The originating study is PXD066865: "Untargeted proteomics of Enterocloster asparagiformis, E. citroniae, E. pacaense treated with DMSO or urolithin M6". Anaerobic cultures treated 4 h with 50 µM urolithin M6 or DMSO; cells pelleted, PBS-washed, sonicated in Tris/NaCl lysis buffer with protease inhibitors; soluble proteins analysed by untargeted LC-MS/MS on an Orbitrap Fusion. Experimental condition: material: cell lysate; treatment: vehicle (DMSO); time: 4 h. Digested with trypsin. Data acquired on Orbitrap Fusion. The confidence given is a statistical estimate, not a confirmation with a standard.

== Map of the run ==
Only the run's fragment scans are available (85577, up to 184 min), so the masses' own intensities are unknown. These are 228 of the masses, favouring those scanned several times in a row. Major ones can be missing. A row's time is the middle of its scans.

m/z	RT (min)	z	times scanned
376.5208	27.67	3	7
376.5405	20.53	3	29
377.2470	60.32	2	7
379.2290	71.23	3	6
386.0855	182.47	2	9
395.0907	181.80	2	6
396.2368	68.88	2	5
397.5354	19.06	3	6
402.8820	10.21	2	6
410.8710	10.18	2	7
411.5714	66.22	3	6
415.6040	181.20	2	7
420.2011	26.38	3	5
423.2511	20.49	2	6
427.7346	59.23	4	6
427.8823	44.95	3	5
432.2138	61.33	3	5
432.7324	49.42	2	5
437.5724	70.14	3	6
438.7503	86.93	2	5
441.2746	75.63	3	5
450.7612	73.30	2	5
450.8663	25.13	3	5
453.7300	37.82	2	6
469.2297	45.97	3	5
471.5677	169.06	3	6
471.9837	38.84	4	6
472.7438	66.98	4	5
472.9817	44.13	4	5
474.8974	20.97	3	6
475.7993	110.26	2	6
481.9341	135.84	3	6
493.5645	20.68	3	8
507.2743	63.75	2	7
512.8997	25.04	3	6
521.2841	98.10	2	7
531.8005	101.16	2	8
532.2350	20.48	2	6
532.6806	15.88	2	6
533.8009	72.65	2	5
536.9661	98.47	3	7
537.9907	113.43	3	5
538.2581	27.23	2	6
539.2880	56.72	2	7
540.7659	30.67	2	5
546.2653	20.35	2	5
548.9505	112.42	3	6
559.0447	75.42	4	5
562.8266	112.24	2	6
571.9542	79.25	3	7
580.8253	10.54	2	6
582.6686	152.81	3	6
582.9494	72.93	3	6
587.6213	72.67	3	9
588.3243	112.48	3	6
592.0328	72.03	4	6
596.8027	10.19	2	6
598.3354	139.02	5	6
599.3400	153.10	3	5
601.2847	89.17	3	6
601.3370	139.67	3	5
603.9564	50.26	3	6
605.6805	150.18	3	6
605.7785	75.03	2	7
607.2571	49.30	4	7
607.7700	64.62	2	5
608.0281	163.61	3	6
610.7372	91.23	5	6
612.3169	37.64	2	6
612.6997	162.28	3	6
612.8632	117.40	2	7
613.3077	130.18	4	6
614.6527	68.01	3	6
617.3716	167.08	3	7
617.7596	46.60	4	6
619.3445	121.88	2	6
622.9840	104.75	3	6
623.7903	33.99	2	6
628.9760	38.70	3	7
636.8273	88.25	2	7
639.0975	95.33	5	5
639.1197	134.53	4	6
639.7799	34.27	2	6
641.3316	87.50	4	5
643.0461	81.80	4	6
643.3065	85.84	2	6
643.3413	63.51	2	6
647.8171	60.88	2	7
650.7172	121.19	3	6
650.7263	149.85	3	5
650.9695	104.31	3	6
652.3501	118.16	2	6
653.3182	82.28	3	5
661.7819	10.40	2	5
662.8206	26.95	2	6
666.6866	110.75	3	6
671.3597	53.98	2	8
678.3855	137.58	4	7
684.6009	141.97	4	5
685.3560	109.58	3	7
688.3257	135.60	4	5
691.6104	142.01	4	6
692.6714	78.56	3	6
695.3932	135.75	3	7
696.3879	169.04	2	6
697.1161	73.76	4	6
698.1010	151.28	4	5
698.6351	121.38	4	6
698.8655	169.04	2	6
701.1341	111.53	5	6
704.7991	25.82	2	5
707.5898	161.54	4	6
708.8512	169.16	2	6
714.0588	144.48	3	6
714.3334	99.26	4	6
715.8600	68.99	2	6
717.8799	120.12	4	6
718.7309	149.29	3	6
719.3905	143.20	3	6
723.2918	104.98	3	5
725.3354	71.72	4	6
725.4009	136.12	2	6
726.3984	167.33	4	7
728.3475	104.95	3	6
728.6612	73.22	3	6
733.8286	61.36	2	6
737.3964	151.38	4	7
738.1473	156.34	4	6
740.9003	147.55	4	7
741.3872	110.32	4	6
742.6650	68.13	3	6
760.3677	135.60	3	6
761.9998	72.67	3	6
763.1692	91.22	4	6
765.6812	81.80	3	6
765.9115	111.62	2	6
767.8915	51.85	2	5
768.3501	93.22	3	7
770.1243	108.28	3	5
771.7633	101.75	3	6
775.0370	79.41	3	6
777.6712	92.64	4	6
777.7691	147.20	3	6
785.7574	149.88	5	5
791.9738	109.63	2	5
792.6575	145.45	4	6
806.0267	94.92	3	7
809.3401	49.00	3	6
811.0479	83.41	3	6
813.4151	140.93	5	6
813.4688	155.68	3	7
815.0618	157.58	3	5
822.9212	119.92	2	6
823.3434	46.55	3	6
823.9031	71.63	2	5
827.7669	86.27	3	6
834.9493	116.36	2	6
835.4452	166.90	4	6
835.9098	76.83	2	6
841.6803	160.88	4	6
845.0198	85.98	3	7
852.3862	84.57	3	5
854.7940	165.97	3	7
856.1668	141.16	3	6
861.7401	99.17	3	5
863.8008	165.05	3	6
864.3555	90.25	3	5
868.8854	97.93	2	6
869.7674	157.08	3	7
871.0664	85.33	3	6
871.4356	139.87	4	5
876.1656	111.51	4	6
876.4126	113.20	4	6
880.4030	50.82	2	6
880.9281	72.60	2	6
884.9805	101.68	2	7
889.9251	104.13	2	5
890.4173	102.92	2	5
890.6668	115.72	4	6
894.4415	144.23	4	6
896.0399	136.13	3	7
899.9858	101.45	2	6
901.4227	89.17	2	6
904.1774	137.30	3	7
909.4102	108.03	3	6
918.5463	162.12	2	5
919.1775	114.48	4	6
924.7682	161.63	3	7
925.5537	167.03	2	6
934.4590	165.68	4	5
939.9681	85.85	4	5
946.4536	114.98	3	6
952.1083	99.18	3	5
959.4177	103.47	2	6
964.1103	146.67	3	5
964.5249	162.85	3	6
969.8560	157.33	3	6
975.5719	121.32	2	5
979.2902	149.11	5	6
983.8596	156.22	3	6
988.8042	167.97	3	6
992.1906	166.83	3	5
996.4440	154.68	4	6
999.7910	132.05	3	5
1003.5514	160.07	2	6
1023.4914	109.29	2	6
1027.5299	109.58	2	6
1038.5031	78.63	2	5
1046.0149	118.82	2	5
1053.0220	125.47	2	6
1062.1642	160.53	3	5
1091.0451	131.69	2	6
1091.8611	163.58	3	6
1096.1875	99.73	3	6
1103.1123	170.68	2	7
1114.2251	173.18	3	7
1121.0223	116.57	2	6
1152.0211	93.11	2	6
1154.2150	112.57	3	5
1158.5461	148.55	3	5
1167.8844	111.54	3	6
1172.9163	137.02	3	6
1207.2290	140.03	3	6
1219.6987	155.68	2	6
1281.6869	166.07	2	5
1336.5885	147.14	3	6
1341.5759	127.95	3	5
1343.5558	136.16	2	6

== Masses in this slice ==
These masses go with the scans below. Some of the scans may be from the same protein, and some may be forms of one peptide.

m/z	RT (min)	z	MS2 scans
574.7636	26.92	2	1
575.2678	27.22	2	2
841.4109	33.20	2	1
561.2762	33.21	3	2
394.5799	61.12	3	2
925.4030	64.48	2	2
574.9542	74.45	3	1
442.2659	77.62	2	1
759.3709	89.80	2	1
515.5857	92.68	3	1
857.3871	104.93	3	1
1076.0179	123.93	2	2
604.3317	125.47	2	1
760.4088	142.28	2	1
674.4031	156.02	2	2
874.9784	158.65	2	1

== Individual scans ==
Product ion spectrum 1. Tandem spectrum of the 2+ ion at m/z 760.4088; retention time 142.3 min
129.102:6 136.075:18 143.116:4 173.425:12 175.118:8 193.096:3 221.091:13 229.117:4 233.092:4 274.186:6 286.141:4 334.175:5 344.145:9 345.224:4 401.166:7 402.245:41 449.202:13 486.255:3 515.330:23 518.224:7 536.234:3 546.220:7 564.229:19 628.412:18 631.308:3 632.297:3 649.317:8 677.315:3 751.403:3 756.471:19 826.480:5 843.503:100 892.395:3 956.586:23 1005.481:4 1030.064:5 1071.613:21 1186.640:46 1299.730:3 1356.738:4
Putative IDs:
- YGIDDISQLIGAVR, 99%
From: Dihydroorotate dehydrogenase (pyrD, A0ABV1D4P3, Enterocloster hominis)
Fragment assignments: {"imm Y": 136.075, "y1": 175.118, "a2": 193.096, "b2": 221.091, "int(ID)": 229.117, "y2": 274.186, "int(GID)": 286.141, "b3": 334.175, "int(IDD)": 344.145, "y3": 345.224, "int(GIDD)": 401.166, "y4": 402.245, "b4": 449.202, "y5": 515.330, "a5": 536.234, "b5-H2O": 546.220, "b5": 564.229, "y6": 628.412, "a6": 649.317, "b6": 677.315, "p-H2O^2": 751.403, "y7": 756.471, "y8-NH3": 826.480, "y8": 843.503, "b8": 892.395, "y9": 956.586, "b9": 1005.481, "y10": 1071.613, "y11": 1186.640, "y12": 1299.730, "y13": 1356.738}

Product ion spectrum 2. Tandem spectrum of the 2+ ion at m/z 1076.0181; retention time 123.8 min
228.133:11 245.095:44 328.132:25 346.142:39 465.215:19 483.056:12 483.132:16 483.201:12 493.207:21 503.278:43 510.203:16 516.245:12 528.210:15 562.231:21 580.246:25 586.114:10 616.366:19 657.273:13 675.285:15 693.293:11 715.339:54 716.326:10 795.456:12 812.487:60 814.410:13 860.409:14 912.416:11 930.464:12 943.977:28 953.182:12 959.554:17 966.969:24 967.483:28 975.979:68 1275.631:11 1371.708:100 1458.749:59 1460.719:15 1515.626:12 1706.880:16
Putative IDs:
- EAPM(ox)TFSPDAEFPVINIEK, 90%
From: Succinyl-diaminopimelate desuccinylase (ABID13_000233, A0ABV2FRJ6, Enterocloster citroniae)
Fragment assignments: {"int(IN)": 228.133, "int(PM(ox))": 245.095, "int(PM(ox)T-H2O)": 328.132, "int(PM(ox)T)": 346.142, "y4": 503.278, "b5-H2O": 528.210, "int(PM(ox)TFS)": 580.246, "y5": 616.366, "b6-H2O": 675.285, "b6": 693.293, "b7-CH4SO": 716.326, "y7-NH3": 795.456, "y7": 812.487, "y17-CH4SO^2": 943.977, "y8": 959.554, "y17-H2O^2": 966.969, "y17^2": 975.979, "y12": 1371.708, "y13": 1458.749, "y15": 1706.880}

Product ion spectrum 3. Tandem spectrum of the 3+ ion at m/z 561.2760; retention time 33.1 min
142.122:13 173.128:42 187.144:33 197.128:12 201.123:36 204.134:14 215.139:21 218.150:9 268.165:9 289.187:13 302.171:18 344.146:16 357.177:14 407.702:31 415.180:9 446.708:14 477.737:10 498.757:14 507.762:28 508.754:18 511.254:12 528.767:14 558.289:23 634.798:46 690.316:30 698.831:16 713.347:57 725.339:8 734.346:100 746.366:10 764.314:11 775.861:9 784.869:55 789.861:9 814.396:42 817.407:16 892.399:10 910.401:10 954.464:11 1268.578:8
Putative IDs:
- ITAQGEGAHASTPQEGK, 99%
From: Succinyl-diaminopimelate desuccinylase (ABID13_000233, A0ABV2FRJ6, Enterocloster citroniae)
Fragment assignments: {"a2": 187.144, "b2-H2O": 197.128, "y2": 204.134, "b2": 215.139, "b3-H2O": 268.165, "int(ASTP)": 357.177, "y9^2": 477.737, "y5": 558.289, "y13^2": 634.798, "y14-NH3^2": 690.316, "y14^2": 698.831, "y15-H2O^2": 725.339, "y15^2": 734.346, "y7": 746.366, "y16-H2O^2": 775.861, "y16^2": 784.869, "y8": 817.407, "y9": 954.464, "y13": 1268.578}

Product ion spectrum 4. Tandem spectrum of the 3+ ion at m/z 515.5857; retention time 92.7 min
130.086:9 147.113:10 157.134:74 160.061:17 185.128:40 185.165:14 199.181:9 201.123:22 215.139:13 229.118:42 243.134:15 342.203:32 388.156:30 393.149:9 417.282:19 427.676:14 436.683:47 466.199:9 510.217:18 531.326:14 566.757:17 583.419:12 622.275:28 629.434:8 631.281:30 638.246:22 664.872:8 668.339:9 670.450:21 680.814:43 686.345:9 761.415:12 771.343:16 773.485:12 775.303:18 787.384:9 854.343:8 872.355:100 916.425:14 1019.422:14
Putative IDs:
- ALVELFPHGDTC[+58.0055]GK, 90%
From: Succinyl-diaminopimelate desuccinylase (ABID13_000233, A0ABV2FRJ6, Enterocloster citroniae)
Fragment assignments: {"y1-NH3": 130.086, "y1": 147.113, "a2": 157.134, "b2": 185.128, "int(VE-CO)": 201.123, "int(EL-CO)": 215.139, "int(VE)": 229.118, "int(EL)": 243.134, "int(LVE)": 342.203, "y7^2": 388.156, "y8-H2O^2": 427.676, "y8^2": 436.683, "y4": 466.199, "y9^2": 510.217, "y10^2": 566.757, "y11-H2O^2": 622.275, "y11^2": 631.281, "y6": 638.246, "y12^2": 680.814, "y7": 775.303, "y8-H2O": 854.343, "y8": 872.355, "y9": 1019.422}

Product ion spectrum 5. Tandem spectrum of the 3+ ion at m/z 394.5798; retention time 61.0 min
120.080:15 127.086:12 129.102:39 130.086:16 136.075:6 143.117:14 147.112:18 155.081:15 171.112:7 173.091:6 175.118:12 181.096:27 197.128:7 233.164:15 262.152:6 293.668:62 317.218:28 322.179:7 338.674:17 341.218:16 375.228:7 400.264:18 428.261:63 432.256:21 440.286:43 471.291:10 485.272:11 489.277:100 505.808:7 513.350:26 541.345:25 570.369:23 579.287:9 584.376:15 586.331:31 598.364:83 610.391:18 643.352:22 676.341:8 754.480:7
Putative IDs:
- AVKELGIPLNK, 95%
From: Succinyl-diaminopimelate desuccinylase (ABID13_000233, A0ABV2FRJ6, Enterocloster citroniae)
Fragment assignments: {"y1-H2O": 129.102, "y1-NH3": 130.086, "a2": 143.117, "y1": 147.112, "b2": 171.112, "y4": 471.291, "y5": 584.376, "y7": 754.480}

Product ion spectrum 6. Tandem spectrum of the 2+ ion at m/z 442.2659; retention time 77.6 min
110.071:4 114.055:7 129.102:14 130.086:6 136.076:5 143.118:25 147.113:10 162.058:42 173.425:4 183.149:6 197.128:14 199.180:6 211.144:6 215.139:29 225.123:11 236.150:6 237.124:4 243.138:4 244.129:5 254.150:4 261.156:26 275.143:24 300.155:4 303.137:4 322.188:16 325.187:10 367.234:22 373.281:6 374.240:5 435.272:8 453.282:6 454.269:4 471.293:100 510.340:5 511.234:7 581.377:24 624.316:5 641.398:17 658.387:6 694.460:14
Putative IDs:
- ELGIPLNK, 99%
From: Succinyl-diaminopimelate desuccinylase (ABID13_000233, A0ABV2FRJ6, Enterocloster citroniae)
Fragment assignments: {"y1-H2O": 129.102, "y1-NH3": 130.086, "y1": 147.113, "int(IP-CO)": 183.149, "int(IP)": 211.144, "a2": 215.139, "b2-H2O": 225.123, "y4^2": 236.150, "y2-NH3": 244.129, "y2": 261.156, "b3": 300.155, "int(PLN)": 325.187, "y3": 374.240, "y4-H2O": 453.282, "y4-NH3": 454.269, "y4": 471.293, "y6": 641.398}

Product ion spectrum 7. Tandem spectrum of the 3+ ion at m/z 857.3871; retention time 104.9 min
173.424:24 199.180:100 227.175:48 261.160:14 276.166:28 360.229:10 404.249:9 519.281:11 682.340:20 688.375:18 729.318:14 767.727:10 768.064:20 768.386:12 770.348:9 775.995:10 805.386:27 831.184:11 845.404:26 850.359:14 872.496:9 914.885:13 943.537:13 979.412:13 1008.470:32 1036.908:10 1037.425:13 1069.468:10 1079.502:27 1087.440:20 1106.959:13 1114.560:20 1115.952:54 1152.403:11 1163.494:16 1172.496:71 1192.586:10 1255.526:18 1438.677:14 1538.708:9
Putative IDs:
- LILGTDEEC[+58.0055]GSSDIAYYYDKEK, 90%
From: Succinyl-diaminopimelate desuccinylase (ABID13_000233, A0ABV2FRJ6, Enterocloster citroniae)
Fragment assignments: {"a2": 199.180, "b2": 227.175, "y3": 404.249, "y4": 519.281, "y5": 682.340, "y6": 845.404, "y14^2": 850.359, "y15^2": 914.885, "y16^2": 979.412, "y7": 1008.470, "y17^2": 1036.908, "y8": 1079.502, "y18^2": 1087.440, "y19-H2O^2": 1106.959, "y19^2": 1115.952, "y20-H2O^2": 1163.494, "y20^2": 1172.496, "y9": 1192.586, "y13": 1538.708}

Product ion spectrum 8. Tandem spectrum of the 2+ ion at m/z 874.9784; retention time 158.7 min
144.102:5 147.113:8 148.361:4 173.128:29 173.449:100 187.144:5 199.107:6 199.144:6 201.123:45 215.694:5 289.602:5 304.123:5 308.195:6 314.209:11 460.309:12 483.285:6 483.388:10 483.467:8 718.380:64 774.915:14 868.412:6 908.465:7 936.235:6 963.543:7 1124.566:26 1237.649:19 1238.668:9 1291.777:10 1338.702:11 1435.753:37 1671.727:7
Putative IDs:
- TVLPTLC[+58.0055]NEFISLLK, 90%
From: ABC transporter permease subunit (ABID13_003437, A0A3E2VQF6, Enterocloster citroniae)
Fragment assignments: {"y1": 147.113, "a2": 173.128, "int(PT)": 199.107, "b2": 201.123, "b3": 314.209, "y4": 460.309, "y12^2": 718.380, "y13^2": 774.915, "y8": 963.543, "y9": 1124.566, "y10": 1237.649, "y11": 1338.702, "y12": 1435.753}

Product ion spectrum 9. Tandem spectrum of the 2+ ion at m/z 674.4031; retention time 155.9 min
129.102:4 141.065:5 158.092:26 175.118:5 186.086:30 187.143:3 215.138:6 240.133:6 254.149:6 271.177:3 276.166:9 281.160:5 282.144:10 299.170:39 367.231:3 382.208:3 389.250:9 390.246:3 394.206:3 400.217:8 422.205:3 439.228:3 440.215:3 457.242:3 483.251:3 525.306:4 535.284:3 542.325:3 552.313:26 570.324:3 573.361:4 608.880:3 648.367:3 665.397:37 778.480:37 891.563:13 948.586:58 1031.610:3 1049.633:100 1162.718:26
Putative IDs:
- NALTGLLLYLTR, 99%
From: Succinyl-diaminopimelate desuccinylase (ABID13_000233, A0ABV2FRJ6, Enterocloster citroniae)
Fragment assignments: {"a2": 158.092, "y1": 175.118, "b2": 186.086, "int(LT-CO)": 187.143, "int(LT)": 215.138, "a3": 271.177, "y2": 276.166, "b3-H2O": 281.160, "b3-NH3": 282.144, "b3": 299.170, "b4-H2O": 382.208, "y3": 389.250, "b4": 400.217, "b5-H2O": 439.228, "b5-NH3": 440.215, "b5": 457.242, "y4-NH3": 535.284, "a6": 542.325, "y4": 552.313, "b6": 570.324, "y5-NH3": 648.367, "y5": 665.397, "y6": 778.480, "y7": 891.563, "y8": 948.586, "y9": 1049.633, "y10": 1162.718}

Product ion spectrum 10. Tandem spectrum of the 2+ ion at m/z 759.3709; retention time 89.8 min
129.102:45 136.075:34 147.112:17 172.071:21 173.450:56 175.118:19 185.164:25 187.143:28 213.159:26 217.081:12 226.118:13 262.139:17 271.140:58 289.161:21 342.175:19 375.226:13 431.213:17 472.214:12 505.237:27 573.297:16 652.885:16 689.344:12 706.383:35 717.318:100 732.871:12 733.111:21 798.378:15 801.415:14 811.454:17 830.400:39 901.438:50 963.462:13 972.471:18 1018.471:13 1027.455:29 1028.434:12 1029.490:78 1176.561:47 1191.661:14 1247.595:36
Putative IDs:
- NGVAFGAALPDTDNR, 99%
From: Succinyl-diaminopimelate desuccinylase (ABID13_000233, A0ABV2FRJ6, Enterocloster citroniae)
Fragment assignments: {"b2": 172.071, "y1": 175.118, "int(DT)": 217.081, "b3": 271.140, "y2": 289.161, "b4": 342.175, "b5-NH3": 472.214, "y4": 505.237, "y6": 717.318, "b9": 801.415, "y7": 830.400, "y8": 901.438, "y9": 972.471, "y10": 1029.490, "y11": 1176.561, "y12": 1247.595}

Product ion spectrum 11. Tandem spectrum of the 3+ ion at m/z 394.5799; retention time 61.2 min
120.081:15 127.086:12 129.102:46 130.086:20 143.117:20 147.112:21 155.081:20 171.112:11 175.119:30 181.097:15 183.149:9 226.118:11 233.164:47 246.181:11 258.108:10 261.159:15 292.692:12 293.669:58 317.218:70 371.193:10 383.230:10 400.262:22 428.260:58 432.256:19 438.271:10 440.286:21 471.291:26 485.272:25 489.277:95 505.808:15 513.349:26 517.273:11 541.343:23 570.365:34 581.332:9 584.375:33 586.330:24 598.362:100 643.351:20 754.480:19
The same precursor as scan 5 and at about the same time. The peaks in common include that scan's b2, y1, y4, y5 and y7.
Putative IDs:
- AVKELGIPLNK, 98%
From: Succinyl-diaminopimelate desuccinylase (ABID13_000233, A0ABV2FRJ6, Enterocloster citroniae)
Fragment assignments: {"y1-H2O": 129.102, "y1-NH3": 130.086, "a2": 143.117, "y1": 147.112, "b2": 171.112, "y5^2": 292.692, "int(IPLN)": 438.271, "y4": 471.291, "b6-NH3": 581.332, "y5": 584.375, "y7": 754.480}

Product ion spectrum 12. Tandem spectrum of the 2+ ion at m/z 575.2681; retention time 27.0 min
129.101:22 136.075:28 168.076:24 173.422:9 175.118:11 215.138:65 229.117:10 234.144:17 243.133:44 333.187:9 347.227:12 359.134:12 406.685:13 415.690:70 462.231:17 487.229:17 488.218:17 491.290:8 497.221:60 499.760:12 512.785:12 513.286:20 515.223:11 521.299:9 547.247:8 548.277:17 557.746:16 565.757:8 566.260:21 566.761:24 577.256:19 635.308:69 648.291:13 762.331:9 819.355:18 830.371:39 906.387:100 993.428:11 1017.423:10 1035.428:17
Putative IDs:
- IESGNADEASR as its M+1 isotope, 90%
From: FCD domain protein (CLOSTASPAR_01196, C0CW42, [Clostridium] asparagiforme)
Fragment assignments: {"y1": 175.118, "a2": 215.138, "b2": 243.133, "y3": 333.187, "y4": 462.231, "p-H2O^2": 565.757, "p-H2O^2+i": 566.260, "p-H2O^2+2i": 566.761, "y5": 577.256, "y6": 648.291, "y7": 762.331, "y8": 819.355, "y9": 906.387, "y10-H2O": 1017.423, "y10": 1035.428}

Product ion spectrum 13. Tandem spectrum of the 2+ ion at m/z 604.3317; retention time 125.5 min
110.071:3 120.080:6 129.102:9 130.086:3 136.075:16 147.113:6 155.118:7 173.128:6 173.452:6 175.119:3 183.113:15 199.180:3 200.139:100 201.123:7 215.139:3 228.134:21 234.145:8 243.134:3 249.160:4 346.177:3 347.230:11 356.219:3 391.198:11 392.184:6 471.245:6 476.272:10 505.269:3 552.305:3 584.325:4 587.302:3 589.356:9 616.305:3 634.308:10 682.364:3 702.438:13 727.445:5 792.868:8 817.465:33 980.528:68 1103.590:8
Putative IDs:
- NLYDLLEISK, 99%
From: FCD domain protein (CLOSTASPAR_01196, C0CW42, [Clostridium] asparagiforme)
Fragment assignments: {"y1-H2O": 129.102, "y1-NH3": 130.086, "imm Y": 136.075, "y1": 147.113, "int(IS-CO)": 173.128, "int(IS-H2O)": 183.113, "a2": 200.139, "int(IS)": 201.123, "int(LE-CO)": 215.139, "b2": 228.134, "y2": 234.145, "int(LE)": 243.134, "y3": 347.230, "int(LLE)": 356.219, "b3": 391.198, "int(LYD)": 392.184, "int(DLLE)": 471.245, "y4": 476.272, "int(LYDL)": 505.269, "y5": 589.356, "y6": 702.438, "y7": 817.465, "y8": 980.528}

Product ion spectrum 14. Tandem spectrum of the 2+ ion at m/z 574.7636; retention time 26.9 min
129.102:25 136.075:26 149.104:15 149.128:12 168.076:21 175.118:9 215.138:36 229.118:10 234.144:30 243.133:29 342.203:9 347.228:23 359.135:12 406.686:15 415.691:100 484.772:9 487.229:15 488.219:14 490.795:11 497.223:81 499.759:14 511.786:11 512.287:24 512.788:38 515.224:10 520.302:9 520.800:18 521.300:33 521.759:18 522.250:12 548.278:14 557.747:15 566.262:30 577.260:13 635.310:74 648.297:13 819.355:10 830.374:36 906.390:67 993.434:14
Putative IDs:
- IESGNADEASR, 99%
From: FCD domain protein (CLOSTASPAR_01196, C0CW42, [Clostridium] asparagiforme)
Fragment assignments: {"y1": 175.118, "a2": 215.138, "b2": 243.133, "y5": 577.260, "y6": 648.297, "y8": 819.355, "y9": 906.390}

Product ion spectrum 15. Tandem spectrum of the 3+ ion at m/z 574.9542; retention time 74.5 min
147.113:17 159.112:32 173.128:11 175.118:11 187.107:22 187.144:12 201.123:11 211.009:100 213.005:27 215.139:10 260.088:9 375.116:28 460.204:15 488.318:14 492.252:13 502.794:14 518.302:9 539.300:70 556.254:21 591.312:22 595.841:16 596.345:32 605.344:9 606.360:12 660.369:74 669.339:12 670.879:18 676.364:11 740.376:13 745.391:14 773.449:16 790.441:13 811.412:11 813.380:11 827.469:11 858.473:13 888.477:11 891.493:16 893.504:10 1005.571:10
Putative IDs:
- GTADDKGPAVAALYAM(ox)R, 90%
From: Succinyl-diaminopimelate desuccinylase (ABID13_000233, A0ABV2FRJ6, Enterocloster citroniae)
Fragment assignments: {"y1": 175.118, "y4": 556.254, "y5-CH4SO": 605.344, "y5": 669.339, "y6": 740.376, "y7": 811.412, "b9": 813.380}
Likely co-fragmented peptide: SGDDIGDITVR/2 at m/z 574.28, with b3 260.088, b4 375.116, y4 488.318, y6 660.369, y7 773.449, y8 888.477

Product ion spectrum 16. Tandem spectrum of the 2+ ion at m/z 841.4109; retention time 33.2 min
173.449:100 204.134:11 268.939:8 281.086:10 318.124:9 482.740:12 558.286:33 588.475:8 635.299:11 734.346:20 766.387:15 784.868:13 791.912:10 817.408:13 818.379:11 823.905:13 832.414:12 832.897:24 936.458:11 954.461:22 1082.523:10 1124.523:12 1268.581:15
Same neutral mass as scan 3, in a different charge state and at about the same time. Shared peaks include that scan's y2, y5, y8, y9, y13, y15^2 and y16^2.
Putative IDs:
- ITAQGEGAHASTPQEGK, 99%
From: Succinyl-diaminopimelate desuccinylase (ABID13_000233, A0ABV2FRJ6, Enterocloster citroniae)
Fragment assignments: {"y2": 204.134, "y5": 558.286, "y15^2": 734.346, "y16^2": 784.868, "y8": 817.408, "p-H2O^2": 832.414, "p-NH3^2": 832.897, "b10": 936.458, "y9": 954.461, "y11": 1082.523, "b12": 1124.523, "y13": 1268.581}

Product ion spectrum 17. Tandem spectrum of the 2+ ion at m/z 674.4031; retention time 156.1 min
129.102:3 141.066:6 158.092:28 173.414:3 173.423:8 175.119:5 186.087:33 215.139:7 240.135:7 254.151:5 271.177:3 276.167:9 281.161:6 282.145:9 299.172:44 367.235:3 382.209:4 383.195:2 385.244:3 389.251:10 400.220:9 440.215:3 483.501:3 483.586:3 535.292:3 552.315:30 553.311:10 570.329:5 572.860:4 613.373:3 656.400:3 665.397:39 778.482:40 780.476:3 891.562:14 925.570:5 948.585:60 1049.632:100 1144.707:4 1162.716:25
Same precursor as scan 9 and at about the same time. The peaks in common include scan 9's y3, y4, y5, y6, y7, y8, y9 and y10.
Putative IDs:
- NALTGLLLYLTR, 99%
From: Succinyl-diaminopimelate desuccinylase (ABID13_000233, A0ABV2FRJ6, Enterocloster citroniae)
Fragment assignments: {"a2": 158.092, "y1": 175.119, "b2": 186.087, "int(LT)": 215.139, "a3": 271.177, "y2": 276.167, "b3-H2O": 281.161, "b3-NH3": 282.145, "b3": 299.172, "b4-H2O": 382.209, "b4-NH3": 383.195, "int(LTGL)": 385.244, "y3": 389.251, "b4": 400.220, "b5-NH3": 440.215, "y4-NH3": 535.292, "y4": 552.315, "b6": 570.329, "y10-H2O^2": 572.860, "y5": 665.397, "y6": 778.482, "y7": 891.562, "y8": 948.585, "y9": 1049.632, "y10-H2O": 1144.707, "y10": 1162.716}

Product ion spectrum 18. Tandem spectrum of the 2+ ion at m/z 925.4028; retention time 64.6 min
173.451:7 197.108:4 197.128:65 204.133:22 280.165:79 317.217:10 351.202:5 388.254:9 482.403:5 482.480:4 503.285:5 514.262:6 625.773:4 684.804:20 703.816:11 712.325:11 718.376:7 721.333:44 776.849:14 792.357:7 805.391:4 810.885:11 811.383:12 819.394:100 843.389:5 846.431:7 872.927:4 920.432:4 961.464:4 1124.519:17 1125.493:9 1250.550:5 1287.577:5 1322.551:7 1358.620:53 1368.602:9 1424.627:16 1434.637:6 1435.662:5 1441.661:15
Putative IDs: no confident match

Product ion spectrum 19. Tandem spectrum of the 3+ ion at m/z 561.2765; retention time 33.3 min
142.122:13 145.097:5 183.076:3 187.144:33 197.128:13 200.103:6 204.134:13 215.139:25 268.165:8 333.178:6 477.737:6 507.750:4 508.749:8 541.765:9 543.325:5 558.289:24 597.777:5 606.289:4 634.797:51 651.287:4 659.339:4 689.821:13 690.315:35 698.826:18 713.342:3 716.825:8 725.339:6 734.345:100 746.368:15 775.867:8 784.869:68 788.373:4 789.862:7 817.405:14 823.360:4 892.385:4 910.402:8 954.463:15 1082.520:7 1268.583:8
Same neutral mass as scan 16, in a different charge state and at about the same time. The peaks in common include that scan's y2, y5, y8, y9, y11, y13, y15^2 and y16^2.
Putative IDs:
- ITAQGEGAHASTPQEGK, 99%
From: Succinyl-diaminopimelate desuccinylase (ABID13_000233, A0ABV2FRJ6, Enterocloster citroniae)
Fragment assignments: {"a2": 187.144, "b2-H2O": 197.128, "int(AQ)": 200.103, "y2": 204.134, "b2": 215.139, "b3-H2O": 268.165, "y3": 333.178, "y9^2": 477.737, "y11^2": 541.765, "y5": 558.289, "y12-NH3^2": 597.777, "y12^2": 606.289, "y13^2": 634.797, "y6": 659.339, "y14-H2O^2": 689.821, "y14-NH3^2": 690.315, "y14^2": 698.826, "y15-H2O^2": 725.339, "y15^2": 734.345, "y7": 746.368, "y16-H2O^2": 775.867, "y16^2": 784.869, "y8": 817.405, "y9": 954.463, "y11": 1082.520, "y13": 1268.583}

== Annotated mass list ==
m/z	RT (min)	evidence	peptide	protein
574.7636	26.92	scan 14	IESGNADEASR	FCD domain protein (C0CW42)
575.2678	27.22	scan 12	IESGNADEASR as its M+1 isotope	FCD domain protein (C0CW42)
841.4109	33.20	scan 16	ITAQGEGAHASTPQEGK	Succinyl-diaminopimelate desuccinylase (A0ABV2FRJ6)
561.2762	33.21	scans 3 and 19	ITAQGEGAHASTPQEGK	Succinyl-diaminopimelate desuccinylase (A0ABV2FRJ6)
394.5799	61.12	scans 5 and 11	AVKELGIPLNK	Succinyl-diaminopimelate desuccinylase (A0ABV2FRJ6)
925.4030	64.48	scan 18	unassigned	-
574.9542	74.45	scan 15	GTADDKGPAVAALYAM(ox)R	Succinyl-diaminopimelate desuccinylase (A0ABV2FRJ6)
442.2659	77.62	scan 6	ELGIPLNK	Succinyl-diaminopimelate desuccinylase (A0ABV2FRJ6)
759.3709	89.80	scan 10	NGVAFGAALPDTDNR	Succinyl-diaminopimelate desuccinylase (A0ABV2FRJ6)
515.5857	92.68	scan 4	ALVELFPHGDTC[+58.0055]GK	Succinyl-diaminopimelate desuccinylase (A0ABV2FRJ6)
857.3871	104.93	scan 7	LILGTDEEC[+58.0055]GSSDIAYYYDKEK	Succinyl-diaminopimelate desuccinylase (A0ABV2FRJ6)
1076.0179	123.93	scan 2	EAPM(ox)TFSPDAEFPVINIEK	Succinyl-diaminopimelate desuccinylase (A0ABV2FRJ6)
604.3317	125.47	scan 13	NLYDLLEISK	FCD domain protein (C0CW42)
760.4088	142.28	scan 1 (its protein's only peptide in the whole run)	YGIDDISQLIGAVR	pyrD (rests on one peptide)
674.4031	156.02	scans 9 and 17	NALTGLLLYLTR	Succinyl-diaminopimelate desuccinylase (A0ABV2FRJ6)
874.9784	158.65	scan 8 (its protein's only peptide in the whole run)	TVLPTLC[+58.0055]NEFISLLK	ABC transporter permease subunit (A0A3E2VQF6) (rests on one peptide)

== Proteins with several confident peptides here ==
- Scans 2, 3, 4, 5, 6, 7, 9, 10, 11, 15, 16, 17 and 19: 9 peptides of Succinyl-diaminopimelate desuccinylase (ABID13_000233, A0ABV2FRJ6, Enterocloster citroniae). These scans cover residues 116-143, 147-187, 261-289, 303-316 and 425-439 of its 468 residues.
- Scans 12, 13 and 14: 2 peptides of FCD domain protein (CLOSTASPAR_01196, C0CW42, [Clostridium] asparagiforme). These scans cover residues 172-181 and 205-215 of its 233 residues.